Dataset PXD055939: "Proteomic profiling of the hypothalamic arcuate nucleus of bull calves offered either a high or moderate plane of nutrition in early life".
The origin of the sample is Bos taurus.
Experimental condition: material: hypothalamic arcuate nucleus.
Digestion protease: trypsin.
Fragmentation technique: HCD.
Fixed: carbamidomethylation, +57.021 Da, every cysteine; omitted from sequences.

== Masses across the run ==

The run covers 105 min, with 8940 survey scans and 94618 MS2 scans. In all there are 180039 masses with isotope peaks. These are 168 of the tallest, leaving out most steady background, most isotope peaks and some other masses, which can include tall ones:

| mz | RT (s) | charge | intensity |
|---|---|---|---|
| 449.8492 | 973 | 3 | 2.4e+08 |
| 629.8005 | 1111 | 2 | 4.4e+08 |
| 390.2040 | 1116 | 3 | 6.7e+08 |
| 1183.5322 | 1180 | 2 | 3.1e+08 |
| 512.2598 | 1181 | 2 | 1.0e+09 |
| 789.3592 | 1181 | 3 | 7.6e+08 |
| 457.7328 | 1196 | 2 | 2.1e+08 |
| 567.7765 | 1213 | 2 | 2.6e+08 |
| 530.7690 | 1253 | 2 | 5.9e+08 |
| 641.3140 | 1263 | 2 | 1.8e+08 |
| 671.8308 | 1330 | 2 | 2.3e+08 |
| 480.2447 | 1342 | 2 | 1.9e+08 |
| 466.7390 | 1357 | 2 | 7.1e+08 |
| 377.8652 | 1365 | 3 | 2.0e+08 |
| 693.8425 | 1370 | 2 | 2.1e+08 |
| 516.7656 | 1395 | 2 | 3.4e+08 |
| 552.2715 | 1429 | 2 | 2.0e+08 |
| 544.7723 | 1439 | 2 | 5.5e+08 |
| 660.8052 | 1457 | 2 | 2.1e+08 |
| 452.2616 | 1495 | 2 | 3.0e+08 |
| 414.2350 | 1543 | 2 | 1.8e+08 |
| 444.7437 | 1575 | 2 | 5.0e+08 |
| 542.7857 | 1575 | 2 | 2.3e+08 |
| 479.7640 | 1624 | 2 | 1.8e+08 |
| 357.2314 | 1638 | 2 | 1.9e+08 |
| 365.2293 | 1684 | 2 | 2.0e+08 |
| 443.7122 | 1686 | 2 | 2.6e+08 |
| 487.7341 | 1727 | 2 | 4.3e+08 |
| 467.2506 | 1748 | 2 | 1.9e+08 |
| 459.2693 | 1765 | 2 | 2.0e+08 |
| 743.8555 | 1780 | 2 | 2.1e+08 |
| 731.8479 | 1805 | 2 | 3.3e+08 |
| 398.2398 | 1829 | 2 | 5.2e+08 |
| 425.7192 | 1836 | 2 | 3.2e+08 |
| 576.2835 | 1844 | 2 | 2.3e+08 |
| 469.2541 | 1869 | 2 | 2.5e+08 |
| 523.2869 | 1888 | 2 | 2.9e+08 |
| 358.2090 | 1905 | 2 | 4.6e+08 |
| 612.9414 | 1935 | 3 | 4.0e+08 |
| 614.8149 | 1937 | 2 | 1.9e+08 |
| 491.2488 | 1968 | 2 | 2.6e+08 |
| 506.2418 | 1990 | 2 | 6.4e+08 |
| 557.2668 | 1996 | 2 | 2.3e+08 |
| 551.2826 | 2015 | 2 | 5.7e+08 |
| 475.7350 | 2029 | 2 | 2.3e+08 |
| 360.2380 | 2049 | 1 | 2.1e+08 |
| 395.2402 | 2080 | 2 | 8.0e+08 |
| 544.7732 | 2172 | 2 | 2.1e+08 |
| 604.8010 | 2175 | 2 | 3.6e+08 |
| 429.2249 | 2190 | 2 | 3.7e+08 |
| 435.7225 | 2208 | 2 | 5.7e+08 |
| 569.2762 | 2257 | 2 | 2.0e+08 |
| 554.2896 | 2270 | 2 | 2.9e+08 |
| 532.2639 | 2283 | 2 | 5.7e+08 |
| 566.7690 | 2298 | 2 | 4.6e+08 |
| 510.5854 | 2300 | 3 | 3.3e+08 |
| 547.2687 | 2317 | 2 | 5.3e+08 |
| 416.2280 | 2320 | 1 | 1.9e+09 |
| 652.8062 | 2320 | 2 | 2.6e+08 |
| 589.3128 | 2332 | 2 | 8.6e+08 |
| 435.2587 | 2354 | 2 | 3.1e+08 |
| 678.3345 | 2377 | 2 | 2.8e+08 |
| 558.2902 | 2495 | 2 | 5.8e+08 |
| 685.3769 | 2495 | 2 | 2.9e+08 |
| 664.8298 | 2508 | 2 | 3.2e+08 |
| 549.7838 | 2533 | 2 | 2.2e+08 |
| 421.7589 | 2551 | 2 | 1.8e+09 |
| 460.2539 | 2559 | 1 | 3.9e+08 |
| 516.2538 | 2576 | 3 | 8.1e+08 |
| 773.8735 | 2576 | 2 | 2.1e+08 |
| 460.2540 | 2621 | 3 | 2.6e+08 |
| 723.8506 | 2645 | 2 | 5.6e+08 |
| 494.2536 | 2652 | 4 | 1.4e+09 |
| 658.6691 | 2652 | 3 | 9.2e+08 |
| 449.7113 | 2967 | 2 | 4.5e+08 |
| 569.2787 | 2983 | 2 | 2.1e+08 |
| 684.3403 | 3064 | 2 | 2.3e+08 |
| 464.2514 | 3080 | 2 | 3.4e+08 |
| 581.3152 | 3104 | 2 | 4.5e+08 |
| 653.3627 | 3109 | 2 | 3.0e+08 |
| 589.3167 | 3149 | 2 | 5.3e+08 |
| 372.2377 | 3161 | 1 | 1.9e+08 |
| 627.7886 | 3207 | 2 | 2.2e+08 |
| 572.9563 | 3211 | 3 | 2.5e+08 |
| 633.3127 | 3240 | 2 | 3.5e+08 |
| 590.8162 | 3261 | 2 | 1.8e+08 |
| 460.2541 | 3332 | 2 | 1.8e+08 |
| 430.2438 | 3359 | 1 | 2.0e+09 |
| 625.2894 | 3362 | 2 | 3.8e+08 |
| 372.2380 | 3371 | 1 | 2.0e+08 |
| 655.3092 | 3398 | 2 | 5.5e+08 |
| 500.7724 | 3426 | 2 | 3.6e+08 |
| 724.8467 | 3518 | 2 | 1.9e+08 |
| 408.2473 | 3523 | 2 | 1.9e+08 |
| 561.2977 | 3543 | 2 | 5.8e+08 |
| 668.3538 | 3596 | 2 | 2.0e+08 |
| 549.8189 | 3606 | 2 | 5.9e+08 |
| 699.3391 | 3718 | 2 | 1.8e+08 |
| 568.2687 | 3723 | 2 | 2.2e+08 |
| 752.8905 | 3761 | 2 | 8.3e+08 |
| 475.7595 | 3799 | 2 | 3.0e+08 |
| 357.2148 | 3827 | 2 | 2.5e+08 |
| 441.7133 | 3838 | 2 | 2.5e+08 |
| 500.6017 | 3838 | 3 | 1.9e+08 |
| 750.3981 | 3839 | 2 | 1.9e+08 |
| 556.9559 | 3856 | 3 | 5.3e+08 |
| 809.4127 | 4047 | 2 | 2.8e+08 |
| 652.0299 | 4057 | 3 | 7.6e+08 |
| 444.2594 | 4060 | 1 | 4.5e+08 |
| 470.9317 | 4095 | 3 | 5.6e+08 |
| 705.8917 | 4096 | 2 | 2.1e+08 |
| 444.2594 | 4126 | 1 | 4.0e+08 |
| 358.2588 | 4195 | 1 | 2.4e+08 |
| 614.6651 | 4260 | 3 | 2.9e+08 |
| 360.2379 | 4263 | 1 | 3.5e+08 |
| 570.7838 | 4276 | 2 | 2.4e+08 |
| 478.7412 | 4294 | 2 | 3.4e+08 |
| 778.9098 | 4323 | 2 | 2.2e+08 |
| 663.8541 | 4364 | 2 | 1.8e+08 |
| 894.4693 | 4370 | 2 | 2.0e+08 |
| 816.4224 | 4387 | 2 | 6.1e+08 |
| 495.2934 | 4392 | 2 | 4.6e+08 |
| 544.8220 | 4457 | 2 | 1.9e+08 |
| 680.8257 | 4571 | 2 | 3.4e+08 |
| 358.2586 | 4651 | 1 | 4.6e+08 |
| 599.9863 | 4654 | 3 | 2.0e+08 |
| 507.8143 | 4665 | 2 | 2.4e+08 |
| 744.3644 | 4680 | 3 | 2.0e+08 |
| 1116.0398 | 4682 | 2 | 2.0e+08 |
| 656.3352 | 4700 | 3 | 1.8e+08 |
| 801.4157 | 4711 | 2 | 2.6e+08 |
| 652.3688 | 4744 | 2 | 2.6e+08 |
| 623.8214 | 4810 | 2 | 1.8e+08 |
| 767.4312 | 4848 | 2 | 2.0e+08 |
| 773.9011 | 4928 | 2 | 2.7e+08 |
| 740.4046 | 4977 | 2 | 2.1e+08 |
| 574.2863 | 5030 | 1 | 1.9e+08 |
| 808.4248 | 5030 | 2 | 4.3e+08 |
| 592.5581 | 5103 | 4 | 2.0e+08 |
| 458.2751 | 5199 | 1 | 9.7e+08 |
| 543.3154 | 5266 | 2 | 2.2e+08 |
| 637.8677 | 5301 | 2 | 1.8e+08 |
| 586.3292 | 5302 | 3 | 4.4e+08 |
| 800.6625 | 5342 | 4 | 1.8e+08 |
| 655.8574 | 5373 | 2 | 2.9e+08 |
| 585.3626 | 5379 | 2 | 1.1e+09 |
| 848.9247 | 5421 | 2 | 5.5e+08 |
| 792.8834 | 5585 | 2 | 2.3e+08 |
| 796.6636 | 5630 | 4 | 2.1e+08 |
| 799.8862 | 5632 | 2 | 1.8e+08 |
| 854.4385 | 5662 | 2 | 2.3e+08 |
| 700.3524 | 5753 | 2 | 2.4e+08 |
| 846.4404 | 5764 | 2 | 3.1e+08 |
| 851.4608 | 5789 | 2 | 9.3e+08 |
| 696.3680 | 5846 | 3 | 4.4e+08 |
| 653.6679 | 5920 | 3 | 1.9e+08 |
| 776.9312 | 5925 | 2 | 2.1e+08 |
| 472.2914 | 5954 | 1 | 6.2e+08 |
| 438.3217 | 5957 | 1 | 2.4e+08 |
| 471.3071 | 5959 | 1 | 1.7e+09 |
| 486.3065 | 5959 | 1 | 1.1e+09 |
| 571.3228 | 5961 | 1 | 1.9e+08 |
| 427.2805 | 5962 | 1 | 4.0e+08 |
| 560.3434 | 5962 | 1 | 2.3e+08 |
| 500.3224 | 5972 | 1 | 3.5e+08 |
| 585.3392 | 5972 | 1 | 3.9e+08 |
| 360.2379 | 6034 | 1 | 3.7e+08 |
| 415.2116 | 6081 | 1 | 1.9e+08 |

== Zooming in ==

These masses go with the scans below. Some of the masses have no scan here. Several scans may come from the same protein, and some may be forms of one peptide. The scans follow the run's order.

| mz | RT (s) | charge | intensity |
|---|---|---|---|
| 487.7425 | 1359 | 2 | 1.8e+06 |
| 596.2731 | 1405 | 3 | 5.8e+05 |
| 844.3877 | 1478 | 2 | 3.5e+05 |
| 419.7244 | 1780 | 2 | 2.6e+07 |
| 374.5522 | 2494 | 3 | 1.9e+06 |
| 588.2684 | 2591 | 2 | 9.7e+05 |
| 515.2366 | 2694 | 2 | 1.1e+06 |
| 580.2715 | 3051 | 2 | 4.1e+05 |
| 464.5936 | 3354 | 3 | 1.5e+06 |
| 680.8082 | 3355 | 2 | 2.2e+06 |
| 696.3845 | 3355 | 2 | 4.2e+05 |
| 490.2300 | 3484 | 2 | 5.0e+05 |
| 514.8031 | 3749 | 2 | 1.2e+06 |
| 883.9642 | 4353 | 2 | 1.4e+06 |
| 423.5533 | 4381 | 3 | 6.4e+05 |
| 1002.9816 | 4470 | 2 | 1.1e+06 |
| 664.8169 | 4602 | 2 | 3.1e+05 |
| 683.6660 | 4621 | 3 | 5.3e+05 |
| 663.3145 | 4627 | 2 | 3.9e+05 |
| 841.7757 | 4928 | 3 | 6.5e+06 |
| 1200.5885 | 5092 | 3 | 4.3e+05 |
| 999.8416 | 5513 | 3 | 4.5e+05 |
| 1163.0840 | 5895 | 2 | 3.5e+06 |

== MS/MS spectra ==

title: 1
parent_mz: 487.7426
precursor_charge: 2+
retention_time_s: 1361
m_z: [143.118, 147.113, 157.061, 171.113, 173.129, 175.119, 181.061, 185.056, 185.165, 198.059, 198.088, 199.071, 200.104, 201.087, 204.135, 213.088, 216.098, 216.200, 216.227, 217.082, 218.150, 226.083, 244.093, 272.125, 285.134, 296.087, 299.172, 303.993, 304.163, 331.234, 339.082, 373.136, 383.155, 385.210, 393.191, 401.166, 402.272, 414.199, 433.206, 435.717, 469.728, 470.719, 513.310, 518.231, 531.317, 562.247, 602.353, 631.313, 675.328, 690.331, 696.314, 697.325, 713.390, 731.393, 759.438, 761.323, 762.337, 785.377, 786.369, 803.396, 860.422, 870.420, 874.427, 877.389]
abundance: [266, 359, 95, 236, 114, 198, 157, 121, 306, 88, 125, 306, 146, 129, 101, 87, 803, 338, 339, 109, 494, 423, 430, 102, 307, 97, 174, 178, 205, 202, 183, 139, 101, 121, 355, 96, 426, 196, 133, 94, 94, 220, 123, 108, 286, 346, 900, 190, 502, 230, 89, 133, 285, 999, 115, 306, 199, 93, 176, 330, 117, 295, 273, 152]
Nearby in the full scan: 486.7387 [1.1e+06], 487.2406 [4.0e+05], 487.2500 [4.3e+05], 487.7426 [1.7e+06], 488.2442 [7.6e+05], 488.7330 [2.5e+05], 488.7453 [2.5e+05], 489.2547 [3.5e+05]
Peak labels:
y1	147.113
y2	218.150
y3	331.234
y4	402.272
y5	531.317
y6	602.353
y7	731.393
b2	244.093
b3	373.136
y7-H2O	713.390
b2-H2O	226.083
a2	216.098
int. AEA	272.125
int. AEAL	385.210
int. EAEA	401.166
Proposed peptides:
1. NEEAEALAK	99%

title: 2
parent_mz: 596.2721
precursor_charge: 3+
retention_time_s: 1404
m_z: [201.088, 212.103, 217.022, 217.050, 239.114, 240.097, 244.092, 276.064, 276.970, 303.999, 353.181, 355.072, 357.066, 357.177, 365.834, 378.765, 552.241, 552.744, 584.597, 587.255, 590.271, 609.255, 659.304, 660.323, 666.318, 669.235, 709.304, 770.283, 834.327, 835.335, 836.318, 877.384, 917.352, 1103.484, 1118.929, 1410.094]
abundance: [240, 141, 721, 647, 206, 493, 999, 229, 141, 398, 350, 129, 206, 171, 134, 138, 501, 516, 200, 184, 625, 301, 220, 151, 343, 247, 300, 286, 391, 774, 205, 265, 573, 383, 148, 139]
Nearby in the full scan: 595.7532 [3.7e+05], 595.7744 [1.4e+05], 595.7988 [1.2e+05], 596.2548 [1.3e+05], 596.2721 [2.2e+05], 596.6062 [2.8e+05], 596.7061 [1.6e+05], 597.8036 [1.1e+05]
Peak labels:
y6	659.304
y8	877.384
y10	1103.484
y10++	552.241
y11++	609.255
y13++	709.304
b2-H2O	239.114
b2-NH3	240.097
b3-NH3	353.181
b6-H2O	666.318
precursor-H2O+++	590.271
y10++ isotope	552.744
Proposed peptides:
1. QQIAENPESMHSSSNK	90%

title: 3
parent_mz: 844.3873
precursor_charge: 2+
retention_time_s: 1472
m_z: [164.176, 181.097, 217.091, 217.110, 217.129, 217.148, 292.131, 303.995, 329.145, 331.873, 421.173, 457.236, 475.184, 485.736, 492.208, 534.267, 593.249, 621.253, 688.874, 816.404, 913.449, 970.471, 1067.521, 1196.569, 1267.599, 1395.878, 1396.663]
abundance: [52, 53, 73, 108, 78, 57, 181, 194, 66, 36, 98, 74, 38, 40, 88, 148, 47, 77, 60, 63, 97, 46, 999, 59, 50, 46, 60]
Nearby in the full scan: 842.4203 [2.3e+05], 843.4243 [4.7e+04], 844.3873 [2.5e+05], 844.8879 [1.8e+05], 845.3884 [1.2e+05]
Peak labels:
y9	816.404
y10	913.449
y10++	457.236
y11	970.471
y11++	485.736
y12	1067.521
y12++	534.267
y13	1196.569
y14	1267.599
y15	1396.663
b2	292.131
b3	421.173
b4	492.208
b5	621.253
b4-NH3	475.184
int. QEA	329.145
Proposed peptides:
1. YQEAEPGPPGGSGSAQR	90%

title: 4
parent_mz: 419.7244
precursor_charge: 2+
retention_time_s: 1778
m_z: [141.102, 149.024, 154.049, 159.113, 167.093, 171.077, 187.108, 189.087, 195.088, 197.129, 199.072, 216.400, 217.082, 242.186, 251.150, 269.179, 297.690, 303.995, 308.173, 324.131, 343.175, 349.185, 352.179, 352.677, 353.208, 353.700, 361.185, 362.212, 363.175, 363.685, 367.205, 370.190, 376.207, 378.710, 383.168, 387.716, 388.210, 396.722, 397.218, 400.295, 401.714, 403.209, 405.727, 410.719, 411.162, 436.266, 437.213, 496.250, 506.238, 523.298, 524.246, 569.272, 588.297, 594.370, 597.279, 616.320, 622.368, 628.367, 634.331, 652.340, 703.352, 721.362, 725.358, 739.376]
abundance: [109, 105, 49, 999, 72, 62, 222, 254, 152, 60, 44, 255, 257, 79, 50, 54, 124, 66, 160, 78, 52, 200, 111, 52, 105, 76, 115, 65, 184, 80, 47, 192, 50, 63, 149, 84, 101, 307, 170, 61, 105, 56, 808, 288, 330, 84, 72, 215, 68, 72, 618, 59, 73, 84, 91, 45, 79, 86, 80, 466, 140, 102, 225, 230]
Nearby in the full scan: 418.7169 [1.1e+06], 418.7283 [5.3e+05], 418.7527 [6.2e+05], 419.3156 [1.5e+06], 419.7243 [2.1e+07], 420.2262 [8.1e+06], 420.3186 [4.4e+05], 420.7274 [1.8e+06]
Peak labels:
y4	523.298
y5	652.340
y6	739.376
y6++	370.190
b2	187.108
y5-H2O	634.331
y6-H2O	721.362
y6-H2O++	361.185
a2	159.113
precursor-H2O++	410.719
int. GKY	349.185
Proposed peptides:
1. VSEGKYR	40%

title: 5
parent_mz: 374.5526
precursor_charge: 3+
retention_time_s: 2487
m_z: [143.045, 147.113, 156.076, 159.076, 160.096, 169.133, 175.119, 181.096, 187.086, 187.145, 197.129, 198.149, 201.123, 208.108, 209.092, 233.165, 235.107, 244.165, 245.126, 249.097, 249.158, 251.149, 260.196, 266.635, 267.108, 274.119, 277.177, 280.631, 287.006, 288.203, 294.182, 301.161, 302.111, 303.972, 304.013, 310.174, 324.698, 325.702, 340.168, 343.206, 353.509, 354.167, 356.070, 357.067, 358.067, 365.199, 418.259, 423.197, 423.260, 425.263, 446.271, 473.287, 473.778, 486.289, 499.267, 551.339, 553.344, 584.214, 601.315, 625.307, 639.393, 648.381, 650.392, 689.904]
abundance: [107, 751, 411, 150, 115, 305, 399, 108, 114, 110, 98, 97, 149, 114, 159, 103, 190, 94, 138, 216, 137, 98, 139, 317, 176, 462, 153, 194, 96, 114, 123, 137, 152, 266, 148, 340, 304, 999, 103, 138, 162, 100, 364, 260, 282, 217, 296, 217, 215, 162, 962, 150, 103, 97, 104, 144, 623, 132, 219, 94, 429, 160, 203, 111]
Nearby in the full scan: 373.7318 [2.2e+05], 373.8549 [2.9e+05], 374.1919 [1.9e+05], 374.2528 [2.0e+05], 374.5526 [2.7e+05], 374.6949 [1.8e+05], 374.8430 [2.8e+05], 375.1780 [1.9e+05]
Peak labels:
y1	175.119
y2	288.203
y3	425.263
y5	639.393
y7++	418.259
b2	159.076
y8-H2O++	473.287
y8-NH3++	473.778
Proposed peptides:
1. ASQPVTLHLR	90%

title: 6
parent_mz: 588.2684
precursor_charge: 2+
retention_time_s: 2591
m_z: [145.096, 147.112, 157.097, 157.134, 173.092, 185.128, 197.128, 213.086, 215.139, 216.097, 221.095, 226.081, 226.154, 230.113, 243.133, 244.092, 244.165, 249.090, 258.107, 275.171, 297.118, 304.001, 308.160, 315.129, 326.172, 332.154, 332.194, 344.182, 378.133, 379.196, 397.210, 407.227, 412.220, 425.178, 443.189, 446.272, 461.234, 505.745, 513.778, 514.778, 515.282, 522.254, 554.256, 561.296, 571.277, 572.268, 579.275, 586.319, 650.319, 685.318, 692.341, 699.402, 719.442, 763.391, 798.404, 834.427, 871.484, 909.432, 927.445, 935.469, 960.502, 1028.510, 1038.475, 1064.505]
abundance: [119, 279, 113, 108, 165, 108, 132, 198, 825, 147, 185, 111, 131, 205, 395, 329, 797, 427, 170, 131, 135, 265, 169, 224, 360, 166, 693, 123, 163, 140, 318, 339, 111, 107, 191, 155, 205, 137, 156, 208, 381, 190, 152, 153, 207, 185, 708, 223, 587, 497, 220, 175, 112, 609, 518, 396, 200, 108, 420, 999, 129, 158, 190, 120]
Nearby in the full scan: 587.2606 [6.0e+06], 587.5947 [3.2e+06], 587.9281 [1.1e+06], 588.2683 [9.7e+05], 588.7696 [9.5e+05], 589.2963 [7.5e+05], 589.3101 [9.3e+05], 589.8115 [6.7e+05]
Peak labels:
y1	147.112
y2	244.165
y3	407.227
y4	522.254
y5	685.318
y6	798.404
y7	927.445
b2	249.090
b3	378.133
y2-H2O	226.154
y7-H2O	909.432
y8-H2O++	505.745
a2	221.095
int. TEL-H2O	326.172
int. TEL	344.182
Proposed peptides:
1. M[+15.9949]TELYDYPK	99%

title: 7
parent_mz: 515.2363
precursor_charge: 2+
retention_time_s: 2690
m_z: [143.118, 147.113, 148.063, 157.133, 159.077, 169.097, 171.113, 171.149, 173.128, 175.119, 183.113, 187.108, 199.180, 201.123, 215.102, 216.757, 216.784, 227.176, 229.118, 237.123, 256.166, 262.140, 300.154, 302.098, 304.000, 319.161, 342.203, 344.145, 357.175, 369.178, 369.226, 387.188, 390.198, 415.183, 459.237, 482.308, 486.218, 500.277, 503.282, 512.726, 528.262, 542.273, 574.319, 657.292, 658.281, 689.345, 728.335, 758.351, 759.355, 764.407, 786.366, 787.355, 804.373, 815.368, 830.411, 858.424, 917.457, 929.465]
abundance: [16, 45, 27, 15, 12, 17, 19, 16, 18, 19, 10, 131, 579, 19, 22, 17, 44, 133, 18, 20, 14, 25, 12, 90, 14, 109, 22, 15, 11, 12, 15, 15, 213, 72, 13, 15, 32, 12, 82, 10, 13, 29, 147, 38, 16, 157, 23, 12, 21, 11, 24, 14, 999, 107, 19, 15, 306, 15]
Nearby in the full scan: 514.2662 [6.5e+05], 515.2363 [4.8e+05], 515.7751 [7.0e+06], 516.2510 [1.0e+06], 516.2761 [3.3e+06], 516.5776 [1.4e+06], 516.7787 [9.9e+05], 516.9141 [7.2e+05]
Peak labels:
y1	175.119
y4	542.273
y5	657.292
y6	728.335
y7	815.368
b2	215.102
a2	187.108
Proposed peptides:
1. DVSADFYGR	90%

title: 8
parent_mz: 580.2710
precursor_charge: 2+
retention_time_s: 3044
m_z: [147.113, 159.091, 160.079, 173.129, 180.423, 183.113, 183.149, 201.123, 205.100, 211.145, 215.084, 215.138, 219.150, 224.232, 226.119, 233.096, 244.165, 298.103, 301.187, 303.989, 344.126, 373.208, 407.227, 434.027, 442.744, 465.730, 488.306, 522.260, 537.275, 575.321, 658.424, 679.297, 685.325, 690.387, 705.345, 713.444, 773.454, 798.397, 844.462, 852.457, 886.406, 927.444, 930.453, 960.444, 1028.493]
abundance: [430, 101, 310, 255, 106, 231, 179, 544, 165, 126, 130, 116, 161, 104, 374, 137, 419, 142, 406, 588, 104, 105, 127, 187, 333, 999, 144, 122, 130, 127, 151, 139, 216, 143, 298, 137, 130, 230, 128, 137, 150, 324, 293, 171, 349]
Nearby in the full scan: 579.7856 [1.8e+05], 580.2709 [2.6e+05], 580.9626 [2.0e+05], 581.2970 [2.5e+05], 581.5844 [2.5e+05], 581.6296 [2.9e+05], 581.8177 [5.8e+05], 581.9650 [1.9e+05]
Relative to scan 6, this peptide measures about 15.99 Da lighter. Shared peaks include that scan's y1, y2, y3, y4, y5, y6 and y7. Shifted by that mass: scan 6's b2 to 233.096.
Peak labels:
y1	147.113
y2	244.165
y3	407.227
y4	522.260
y5	685.325
y6	798.397
y7	927.444
y8	1028.493
b2	233.096
b2-H2O	215.084
b3-H2O	344.126
a2	205.100
Proposed peptides:
1. MTELYDYPK	99%

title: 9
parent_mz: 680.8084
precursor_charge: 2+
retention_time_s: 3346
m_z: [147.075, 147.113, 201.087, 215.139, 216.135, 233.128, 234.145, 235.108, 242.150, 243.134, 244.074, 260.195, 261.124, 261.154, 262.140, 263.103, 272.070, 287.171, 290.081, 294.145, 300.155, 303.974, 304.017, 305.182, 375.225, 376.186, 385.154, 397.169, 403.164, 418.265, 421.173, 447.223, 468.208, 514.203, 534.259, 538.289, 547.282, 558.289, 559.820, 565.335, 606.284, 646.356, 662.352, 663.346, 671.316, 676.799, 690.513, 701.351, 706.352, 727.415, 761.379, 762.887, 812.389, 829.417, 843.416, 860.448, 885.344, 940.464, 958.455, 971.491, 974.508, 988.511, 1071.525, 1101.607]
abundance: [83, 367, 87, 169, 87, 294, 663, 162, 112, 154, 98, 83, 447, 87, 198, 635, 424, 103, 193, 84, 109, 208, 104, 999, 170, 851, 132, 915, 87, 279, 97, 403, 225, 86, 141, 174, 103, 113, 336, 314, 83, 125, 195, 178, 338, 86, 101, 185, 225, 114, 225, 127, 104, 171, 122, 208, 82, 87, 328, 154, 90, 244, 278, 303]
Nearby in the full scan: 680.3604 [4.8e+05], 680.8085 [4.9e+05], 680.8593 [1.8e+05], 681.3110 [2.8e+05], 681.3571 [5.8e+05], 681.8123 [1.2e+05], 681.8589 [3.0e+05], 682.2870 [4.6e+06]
Peak labels:
y1	147.113
y2	262.140
y3	375.225
y4	538.289
y5	701.351
y6	829.417
y7	958.455
b2	290.081
b3	403.164
y6-NH3	812.389
b2-H2O	272.070
b3-H2O	385.154
b4-H2O	514.203
Proposed peptides:
1. ECIEQYYLDK	99%

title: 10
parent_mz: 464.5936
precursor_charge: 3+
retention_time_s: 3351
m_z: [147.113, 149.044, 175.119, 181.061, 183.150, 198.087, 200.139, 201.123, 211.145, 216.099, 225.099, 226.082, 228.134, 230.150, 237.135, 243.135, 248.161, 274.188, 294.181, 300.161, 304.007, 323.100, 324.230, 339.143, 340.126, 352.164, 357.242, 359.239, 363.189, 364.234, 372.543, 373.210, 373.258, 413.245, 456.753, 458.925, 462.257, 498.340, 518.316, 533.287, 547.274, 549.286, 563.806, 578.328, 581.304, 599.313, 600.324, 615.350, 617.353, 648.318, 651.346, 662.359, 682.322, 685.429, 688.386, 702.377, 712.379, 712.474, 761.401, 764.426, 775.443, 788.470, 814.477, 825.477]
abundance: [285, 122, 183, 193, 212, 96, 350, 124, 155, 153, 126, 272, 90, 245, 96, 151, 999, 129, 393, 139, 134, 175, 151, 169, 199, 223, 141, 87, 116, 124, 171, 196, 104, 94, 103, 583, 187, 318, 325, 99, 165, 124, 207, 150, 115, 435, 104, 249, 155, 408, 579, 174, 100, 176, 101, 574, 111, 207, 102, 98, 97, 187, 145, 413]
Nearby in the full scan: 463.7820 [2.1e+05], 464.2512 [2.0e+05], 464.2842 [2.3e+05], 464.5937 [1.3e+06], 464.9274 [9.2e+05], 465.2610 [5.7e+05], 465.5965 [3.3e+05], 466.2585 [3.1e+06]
Peak labels:
y1	147.113
y2	248.161
y3	363.189
y4	462.257
y5	599.313
y5++	300.161
y7	825.477
y7++	413.245
y9++	518.316
y2-H2O	230.150
y5-H2O	581.304
b2-H2O	225.099
b2-NH3	226.082
b3-H2O	339.143
b3-NH3	340.126
b5-H2O	549.286
b6-H2O	662.359
b7-H2O	775.443
b8-H2O++	456.753
b10-H2O++	563.806
precursor-NH3+++	458.925
int. PL-CO	183.150
int. PL	211.145
int. HV	237.135
int. PLL	324.230
int. HVD	352.164
int. LIH	364.234
Proposed peptides:
1. QNNPLLIHVDTK	99%

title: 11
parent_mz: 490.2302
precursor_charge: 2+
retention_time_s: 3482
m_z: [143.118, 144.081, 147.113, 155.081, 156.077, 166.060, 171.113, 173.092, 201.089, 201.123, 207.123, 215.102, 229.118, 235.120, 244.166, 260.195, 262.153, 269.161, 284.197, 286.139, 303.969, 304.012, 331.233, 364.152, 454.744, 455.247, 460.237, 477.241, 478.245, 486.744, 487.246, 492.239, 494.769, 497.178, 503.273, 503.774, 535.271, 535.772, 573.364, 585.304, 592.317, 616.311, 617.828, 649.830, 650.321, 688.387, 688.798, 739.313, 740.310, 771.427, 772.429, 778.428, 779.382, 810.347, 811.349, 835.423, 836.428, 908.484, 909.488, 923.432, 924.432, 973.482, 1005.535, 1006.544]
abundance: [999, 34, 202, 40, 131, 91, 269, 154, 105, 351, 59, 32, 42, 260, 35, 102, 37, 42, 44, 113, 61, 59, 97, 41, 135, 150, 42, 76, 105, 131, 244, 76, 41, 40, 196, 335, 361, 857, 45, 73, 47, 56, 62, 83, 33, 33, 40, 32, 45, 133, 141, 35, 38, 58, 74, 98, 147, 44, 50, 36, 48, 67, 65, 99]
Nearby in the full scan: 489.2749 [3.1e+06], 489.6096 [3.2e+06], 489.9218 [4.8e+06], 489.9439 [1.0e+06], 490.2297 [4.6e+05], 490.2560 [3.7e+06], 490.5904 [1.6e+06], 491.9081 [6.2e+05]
Peak labels:
y1	156.077
y2	269.161
y5	616.311
y6	779.382
b2	201.089
b3	364.152
a2	173.092
Proposed peptides:
1. AEYAEFLH	25%

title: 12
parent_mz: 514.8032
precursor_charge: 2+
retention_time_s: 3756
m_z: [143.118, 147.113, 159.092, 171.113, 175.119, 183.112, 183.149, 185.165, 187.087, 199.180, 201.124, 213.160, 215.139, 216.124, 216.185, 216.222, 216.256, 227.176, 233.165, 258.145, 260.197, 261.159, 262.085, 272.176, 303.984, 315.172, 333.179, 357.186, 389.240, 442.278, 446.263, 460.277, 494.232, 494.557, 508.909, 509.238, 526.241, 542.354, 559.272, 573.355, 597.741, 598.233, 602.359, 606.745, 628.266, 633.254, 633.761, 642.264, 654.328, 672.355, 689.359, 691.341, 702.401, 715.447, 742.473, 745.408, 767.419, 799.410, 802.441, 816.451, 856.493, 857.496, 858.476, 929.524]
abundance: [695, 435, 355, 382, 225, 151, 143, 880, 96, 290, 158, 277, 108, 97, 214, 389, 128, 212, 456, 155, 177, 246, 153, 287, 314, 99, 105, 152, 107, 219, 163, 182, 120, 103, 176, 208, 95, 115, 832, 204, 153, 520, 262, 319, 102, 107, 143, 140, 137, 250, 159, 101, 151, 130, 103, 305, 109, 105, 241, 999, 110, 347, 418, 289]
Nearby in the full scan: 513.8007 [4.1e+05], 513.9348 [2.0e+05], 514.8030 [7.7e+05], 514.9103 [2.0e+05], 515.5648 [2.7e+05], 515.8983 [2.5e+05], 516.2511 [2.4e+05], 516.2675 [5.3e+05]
Peak labels:
y1	147.113
y2	260.197
y3	389.240
y4	460.277
y5	573.355
y6	702.401
y7	816.451
y8	929.524
b2	213.160
y7-NH3	799.410
a2	185.165
Proposed peptides:
1. VLNELAELK	99%

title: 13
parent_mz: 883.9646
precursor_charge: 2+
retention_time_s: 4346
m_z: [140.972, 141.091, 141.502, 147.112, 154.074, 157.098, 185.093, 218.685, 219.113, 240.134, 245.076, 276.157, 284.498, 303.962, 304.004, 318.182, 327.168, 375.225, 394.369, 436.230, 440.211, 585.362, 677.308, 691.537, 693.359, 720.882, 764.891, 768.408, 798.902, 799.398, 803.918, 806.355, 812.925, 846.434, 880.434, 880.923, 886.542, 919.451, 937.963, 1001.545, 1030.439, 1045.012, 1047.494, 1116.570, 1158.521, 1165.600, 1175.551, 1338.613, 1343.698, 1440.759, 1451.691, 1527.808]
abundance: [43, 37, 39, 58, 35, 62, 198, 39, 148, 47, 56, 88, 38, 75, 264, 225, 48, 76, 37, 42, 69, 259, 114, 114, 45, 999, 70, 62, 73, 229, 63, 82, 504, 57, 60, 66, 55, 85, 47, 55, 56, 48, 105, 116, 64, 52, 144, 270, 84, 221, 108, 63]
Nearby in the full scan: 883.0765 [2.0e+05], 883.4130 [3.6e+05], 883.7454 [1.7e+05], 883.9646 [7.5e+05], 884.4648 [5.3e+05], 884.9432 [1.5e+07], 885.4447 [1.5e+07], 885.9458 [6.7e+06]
Peak labels:
y1	147.112
y2	276.157
y3	375.225
y5	585.362
y9	1001.545
y10	1116.570
y13	1343.698
y14	1440.759
y14++	720.882
y15	1527.808
y16++	812.925
b3	240.134
b4	327.168
y16-H2O++	803.918
int. PS-CO	157.098
int. PS	185.093
int. PGGLD	440.211
Proposed peptides:
1. AAPSPGGLDDSTLPLVEK	99%
Probably co-isolated: FAVLYQQLEGEDQTK (2+, m/z 884.94): b2 219.113, b3 318.182, y6 677.308, y7 806.355, y9 1047.494, y10 1175.551, y11 1338.613

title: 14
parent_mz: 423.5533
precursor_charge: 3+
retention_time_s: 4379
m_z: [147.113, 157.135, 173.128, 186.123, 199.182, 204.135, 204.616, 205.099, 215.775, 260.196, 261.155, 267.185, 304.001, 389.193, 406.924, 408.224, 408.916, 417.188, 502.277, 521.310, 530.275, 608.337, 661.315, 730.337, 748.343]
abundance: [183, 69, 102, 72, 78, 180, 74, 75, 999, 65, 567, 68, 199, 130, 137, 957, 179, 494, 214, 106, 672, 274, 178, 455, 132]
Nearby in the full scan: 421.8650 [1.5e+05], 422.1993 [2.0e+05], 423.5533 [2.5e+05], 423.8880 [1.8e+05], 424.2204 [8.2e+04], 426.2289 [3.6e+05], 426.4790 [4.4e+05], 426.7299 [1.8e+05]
Peak labels:
y1	147.113
y2	260.196
y3++	204.135
y4	521.310
y4++	261.155
b6	748.343
b6-H2O	730.337
Proposed peptides:
1. VHYNYANFLK	65%
2. DRGNAFFKEGK	5%

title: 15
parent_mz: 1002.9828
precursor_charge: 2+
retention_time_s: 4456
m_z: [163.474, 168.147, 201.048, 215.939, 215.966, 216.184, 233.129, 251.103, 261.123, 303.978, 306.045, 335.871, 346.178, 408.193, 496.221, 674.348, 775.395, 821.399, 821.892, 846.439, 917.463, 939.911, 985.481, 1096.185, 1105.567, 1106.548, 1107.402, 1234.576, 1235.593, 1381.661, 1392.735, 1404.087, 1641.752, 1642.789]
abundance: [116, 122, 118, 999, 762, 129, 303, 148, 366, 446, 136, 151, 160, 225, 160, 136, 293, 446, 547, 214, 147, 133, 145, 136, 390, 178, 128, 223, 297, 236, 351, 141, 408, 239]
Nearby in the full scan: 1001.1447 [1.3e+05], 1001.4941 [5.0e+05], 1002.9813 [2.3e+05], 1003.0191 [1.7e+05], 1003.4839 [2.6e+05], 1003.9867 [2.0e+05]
Peak labels:
y6	674.348
y7	775.395
y8	846.439
y9	917.463
y11	1105.567
y12	1234.576
y13	1381.661
y15	1641.752
y15++	821.399
b2	251.103
b3-H2O	346.178
int. PYF	408.193
Proposed peptides:
1. YSIPYFETSAATGQNVEK	99%

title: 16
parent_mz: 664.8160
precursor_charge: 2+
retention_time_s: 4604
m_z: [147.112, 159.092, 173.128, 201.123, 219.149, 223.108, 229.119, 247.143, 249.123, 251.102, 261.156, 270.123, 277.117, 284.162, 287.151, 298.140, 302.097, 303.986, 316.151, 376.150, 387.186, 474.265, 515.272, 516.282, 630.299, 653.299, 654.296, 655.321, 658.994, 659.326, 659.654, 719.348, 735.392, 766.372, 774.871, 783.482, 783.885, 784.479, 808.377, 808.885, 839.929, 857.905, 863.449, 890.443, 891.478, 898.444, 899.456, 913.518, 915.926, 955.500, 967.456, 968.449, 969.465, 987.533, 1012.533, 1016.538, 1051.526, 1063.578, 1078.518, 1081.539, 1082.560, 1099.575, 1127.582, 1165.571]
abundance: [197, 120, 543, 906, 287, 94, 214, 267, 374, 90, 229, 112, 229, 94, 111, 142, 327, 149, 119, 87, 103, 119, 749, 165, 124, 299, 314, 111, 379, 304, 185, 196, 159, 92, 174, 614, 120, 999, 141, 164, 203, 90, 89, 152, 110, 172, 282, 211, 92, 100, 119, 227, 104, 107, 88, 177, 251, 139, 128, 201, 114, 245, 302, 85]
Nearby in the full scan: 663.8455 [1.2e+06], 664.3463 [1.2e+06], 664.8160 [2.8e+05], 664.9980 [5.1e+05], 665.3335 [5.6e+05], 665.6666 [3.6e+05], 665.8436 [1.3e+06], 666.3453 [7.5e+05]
Peak labels:
y4	515.272
y5	630.299
y7	890.443
y9	1078.518
y10	1165.571
b2	251.102
b9	968.449
a2	223.108
immonium W	159.092
Proposed peptides:
1. YSSTFLDPGWR	90%
Probably co-isolated: DISLYASLTSEK (2+, m/z 663.84): y1 147.112, b2 229.119, b3 316.151, y7 735.392, b8 863.449, y8 898.444, b10 1051.526

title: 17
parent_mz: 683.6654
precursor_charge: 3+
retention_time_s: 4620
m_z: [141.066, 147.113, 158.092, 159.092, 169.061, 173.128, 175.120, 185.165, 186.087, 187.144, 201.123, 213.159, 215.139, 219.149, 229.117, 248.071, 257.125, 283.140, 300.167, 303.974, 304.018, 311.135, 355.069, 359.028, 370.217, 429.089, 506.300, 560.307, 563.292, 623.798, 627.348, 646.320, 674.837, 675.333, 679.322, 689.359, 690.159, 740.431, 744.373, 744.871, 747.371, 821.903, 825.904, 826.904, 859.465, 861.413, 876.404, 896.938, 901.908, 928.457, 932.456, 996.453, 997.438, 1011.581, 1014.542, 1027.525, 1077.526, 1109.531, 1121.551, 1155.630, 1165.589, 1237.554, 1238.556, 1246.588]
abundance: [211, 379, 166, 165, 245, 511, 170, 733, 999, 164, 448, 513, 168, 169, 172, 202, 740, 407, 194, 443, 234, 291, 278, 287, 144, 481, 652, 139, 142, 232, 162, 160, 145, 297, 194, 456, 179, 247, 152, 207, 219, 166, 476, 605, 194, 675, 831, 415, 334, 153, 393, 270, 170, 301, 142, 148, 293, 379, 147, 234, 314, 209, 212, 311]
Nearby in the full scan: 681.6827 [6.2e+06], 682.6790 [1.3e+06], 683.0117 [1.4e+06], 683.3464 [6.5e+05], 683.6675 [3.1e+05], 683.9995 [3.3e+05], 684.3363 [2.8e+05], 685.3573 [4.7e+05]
Peak labels:
y1	147.113
y5	560.307
y8	996.453
y9	1109.531
y10	1246.588
y10++	623.798
y12++	744.373
y13++	825.904
y14++	861.413
y15++	896.938
y16++	932.456
b2	186.087
b3	257.125
y11-NH3++	679.322
b2-NH3	169.061
b4-NH3	311.135
a2	158.092
y12++ isotope	744.871
Proposed peptides:
1. ANAAAYLQHLCFENEAVK	99%

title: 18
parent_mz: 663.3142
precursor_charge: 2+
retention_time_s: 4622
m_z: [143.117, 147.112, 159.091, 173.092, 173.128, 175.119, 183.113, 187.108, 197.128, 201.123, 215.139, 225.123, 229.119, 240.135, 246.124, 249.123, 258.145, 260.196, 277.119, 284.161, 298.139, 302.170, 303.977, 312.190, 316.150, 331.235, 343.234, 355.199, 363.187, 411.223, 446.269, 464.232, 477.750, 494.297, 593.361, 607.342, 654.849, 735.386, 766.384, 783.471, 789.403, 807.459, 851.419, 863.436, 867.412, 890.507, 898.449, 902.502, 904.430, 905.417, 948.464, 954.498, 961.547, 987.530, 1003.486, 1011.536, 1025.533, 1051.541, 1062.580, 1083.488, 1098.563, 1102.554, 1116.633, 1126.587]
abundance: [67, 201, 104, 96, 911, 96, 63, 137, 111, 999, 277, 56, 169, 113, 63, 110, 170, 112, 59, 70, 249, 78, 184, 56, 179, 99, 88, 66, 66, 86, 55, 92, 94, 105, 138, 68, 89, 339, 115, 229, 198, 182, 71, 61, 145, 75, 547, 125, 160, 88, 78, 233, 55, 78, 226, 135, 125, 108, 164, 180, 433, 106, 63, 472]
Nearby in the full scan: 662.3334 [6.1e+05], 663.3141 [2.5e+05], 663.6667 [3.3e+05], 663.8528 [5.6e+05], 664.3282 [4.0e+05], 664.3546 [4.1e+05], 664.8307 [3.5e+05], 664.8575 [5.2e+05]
Peak labels:
y1	147.112
y2	260.196
y3	446.269
y6	867.412
y8	1083.488
b2-H2O	225.123
a2	215.139
a3	302.170
immonium W	159.091
Proposed peptides:
1. ELSENCFWLK	90%
Probably co-isolated: DISLYASLTSEK (2+, m/z 663.84): b2 229.119, b3 316.150, y3 363.187, y4 464.232, y7 735.386, y8 898.449, y9 1011.536, y10 1098.563

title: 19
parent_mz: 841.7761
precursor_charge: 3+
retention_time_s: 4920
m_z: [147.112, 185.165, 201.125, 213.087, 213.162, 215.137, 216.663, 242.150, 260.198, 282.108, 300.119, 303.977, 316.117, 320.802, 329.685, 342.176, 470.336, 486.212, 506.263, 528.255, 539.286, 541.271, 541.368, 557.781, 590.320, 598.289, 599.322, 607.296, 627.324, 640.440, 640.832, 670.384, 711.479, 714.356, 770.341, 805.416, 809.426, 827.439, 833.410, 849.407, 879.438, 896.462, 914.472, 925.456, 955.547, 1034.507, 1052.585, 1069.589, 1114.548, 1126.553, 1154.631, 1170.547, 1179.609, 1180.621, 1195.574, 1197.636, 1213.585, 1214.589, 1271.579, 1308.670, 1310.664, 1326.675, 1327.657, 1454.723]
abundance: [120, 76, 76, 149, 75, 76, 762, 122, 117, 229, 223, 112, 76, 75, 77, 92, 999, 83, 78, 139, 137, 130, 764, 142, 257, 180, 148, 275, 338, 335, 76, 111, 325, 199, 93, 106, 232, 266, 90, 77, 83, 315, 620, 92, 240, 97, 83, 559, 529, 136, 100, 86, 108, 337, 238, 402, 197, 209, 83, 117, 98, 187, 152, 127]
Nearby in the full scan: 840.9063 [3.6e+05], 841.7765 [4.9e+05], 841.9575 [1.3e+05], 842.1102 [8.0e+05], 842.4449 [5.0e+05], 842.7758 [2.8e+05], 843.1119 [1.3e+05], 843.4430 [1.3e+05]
Peak labels:
y1	147.112
y2	260.198
y4	470.336
y5	541.368
y6	640.440
y7	711.479
y9	955.547
y10	1069.589
y11	1197.636
y11++	599.322
y15++	805.416
y22++	1180.621
b4	528.255
b5	627.324
b6	714.356
b7	827.439
b8	914.472
b9++	506.263
b10	1126.553
b11	1213.585
b11++	607.296
b12	1326.675
b13	1454.723
y11-H2O++	590.320
b7-H2O	809.426
b8-H2O	896.462
b11-H2O	1195.574
b11-H2O++	598.289
b12-H2O	1308.670
int. SL	201.125
int. PD	213.087
int. IQ	242.150
int. SPD-H2O	282.108
int. SPD	300.119
b11 isotope	1214.589
Proposed peptides:
1. YVQHVSLSPDSIQNDEAVAPLLK	99%

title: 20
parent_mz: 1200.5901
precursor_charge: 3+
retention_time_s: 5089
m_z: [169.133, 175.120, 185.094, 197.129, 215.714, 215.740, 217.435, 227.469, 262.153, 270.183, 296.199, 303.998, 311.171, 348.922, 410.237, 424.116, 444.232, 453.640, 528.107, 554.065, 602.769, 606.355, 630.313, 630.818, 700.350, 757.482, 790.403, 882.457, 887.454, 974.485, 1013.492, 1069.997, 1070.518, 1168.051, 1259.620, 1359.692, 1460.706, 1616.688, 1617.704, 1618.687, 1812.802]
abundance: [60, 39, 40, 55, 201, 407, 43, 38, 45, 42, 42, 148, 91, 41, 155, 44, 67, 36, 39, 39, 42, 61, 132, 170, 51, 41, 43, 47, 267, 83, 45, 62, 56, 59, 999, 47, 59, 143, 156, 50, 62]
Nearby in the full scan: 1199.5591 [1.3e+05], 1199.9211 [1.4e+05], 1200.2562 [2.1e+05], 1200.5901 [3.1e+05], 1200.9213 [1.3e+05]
Peak labels:
y1	175.120
y2	262.153
y8	790.403
y9	887.454
y9++	444.232
y10	974.485
y13	1259.620
y13++	630.313
b3	270.183
b7	700.350
b17	1616.688
b19	1812.802
int. PV-CO	169.133
int. SP	185.094
int. PV	197.129
int. PVVN	410.237
y13++ isotope	630.818
b17 isotope	1617.704
Proposed peptides:
1. VGLVEDSPSTTGDGDDAPVVNLTVPSTSPPSSSGLSR via the M+2 peak	90%

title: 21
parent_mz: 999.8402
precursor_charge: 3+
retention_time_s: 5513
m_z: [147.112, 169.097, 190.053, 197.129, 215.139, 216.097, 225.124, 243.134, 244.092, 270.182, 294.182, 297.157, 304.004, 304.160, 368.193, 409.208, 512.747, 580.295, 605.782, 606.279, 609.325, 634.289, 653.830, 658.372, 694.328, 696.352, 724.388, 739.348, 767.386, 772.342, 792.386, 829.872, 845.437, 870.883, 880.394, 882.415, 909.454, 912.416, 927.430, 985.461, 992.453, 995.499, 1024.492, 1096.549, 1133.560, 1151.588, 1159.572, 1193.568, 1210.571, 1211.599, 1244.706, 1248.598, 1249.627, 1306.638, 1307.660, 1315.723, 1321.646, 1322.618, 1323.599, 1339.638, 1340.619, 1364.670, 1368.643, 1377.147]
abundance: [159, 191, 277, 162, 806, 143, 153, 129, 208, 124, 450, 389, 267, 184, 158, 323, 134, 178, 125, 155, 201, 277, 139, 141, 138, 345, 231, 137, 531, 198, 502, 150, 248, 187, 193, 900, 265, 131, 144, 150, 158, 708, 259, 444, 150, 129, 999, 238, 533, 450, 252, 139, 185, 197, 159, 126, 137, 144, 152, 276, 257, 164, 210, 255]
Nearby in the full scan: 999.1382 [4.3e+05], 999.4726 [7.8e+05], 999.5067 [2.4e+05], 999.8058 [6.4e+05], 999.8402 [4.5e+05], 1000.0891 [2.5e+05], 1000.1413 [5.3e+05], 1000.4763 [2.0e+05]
Peak labels:
y2	304.160
y6	792.386
y10	1159.572
y10++	580.295
y11	1306.638
y11++	653.830
b11	1244.706
b12	1315.723
b12++	658.372
b15++	845.437
y18-H2O++	1024.492
b5-H2O++	294.182
int. AQP	297.157
int. PAAQ	368.193
Proposed peptides:
1. LLIQHPLDSQVAMNEFPAAQPLYDER via the M+2 peak	60%

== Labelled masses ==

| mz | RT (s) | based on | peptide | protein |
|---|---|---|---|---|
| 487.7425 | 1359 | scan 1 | NEEAEALAK | RAB23 |
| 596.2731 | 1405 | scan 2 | QQIAENPESMHSSSNK | RAB23 |
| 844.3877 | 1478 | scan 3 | YQEAEPGPPGGSGSAQR | ARVCF |
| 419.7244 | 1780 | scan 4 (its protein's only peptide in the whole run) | VSEGKYR (only a guess) | GAS2L2, if the peptide is right (rests on one peptide) |
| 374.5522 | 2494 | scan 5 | ASQPVTLHLR | BAIAP3 |
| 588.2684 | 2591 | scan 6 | M[+15.9949]TELYDYPK | PREP |
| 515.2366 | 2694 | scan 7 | DVSADFYGR | BAIAP3 |
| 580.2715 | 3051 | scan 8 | MTELYDYPK | PREP |
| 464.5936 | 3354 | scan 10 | QNNPLLIHVDTK | PREP |
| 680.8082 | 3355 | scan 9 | ECIEQYYLDK | BAIAP3 |
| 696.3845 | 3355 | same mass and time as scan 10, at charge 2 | QNNPLLIHVDTK | PREP |
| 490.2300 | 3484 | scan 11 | AEYAEFLH (only a guess) | DNM3, if the peptide is right |
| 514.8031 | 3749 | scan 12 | VLNELAELK | DIAPH2 |
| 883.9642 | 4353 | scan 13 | AAPSPGGLDDSTLPLVEK | ARVCF |
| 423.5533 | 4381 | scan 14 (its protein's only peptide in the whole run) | VHYNYANFLK (uncertain) | TMTC1, if the peptide is right (rests on one peptide) |
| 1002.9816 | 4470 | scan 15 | YSIPYFETSAATGQNVEK | RAB27B |
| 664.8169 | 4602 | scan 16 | YSSTFLDPGWR | PACS1 |
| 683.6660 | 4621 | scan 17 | ANAAAYLQHLCFENEAVK | ARVCF |
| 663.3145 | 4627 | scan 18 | ELSENCFWLK | DIAPH2 |
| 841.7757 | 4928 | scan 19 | YVQHVSLSPDSIQNDEAVAPLLK | BAIAP3 |
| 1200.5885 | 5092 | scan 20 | VGLVEDSPSTTGDGDDAPVVNLTVPSTSPPSSSGLSR via the M+2 peak | PACS1 |
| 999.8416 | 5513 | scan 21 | LLIQHPLDSQVAMNEFPAAQPLYDER via the M+2 peak (uncertain) | DIAPH2, if the peptide is right |
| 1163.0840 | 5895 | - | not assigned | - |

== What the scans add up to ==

- Scans 1 and 2: 2 peptides of RAB23, member RAS oncogene family (RAB23, A0AAA9SLN0). These scans cover residues 133-141 and 175-190 of its 237 residues.
- Scans 3, 13 and 17: 3 peptides of ARVCF delta catenin family member (ARVCF, A0A3Q1LPQ8). These scans cover residues 386-403, 602-618 and 871-888 of its 972 residues.
- Scans 5, 7, 9 and 19: 4 peptides of BAI1 associated protein 3 (BAIAP3, A0AAA9TLY5). These scans cover residues 839-861, 903-911, 956-965 and 1104-1113 of its 1152 residues.
- Scans 6, 8 and 10: 2 peptides of Prolyl endopeptidase (PREP, Q9XTA2). These scans cover residues 67-75 and 666-677 of its 710 residues.
- Scans 12 and 18: 2 peptides of Protein diaphanous homolog 2 (DIAPH2, A0A3Q1MNK0). These scans cover residues 639-648 and 749-757 of its 1116 residues. Scan 21 may belong here too.
- Scans 16 and 20: 2 peptides of Phosphofurin acidic cluster sorting protein 1 (PACS1, A0AAA9TF84). These scans cover residues 679-689 and 753-789 of its 962 residues.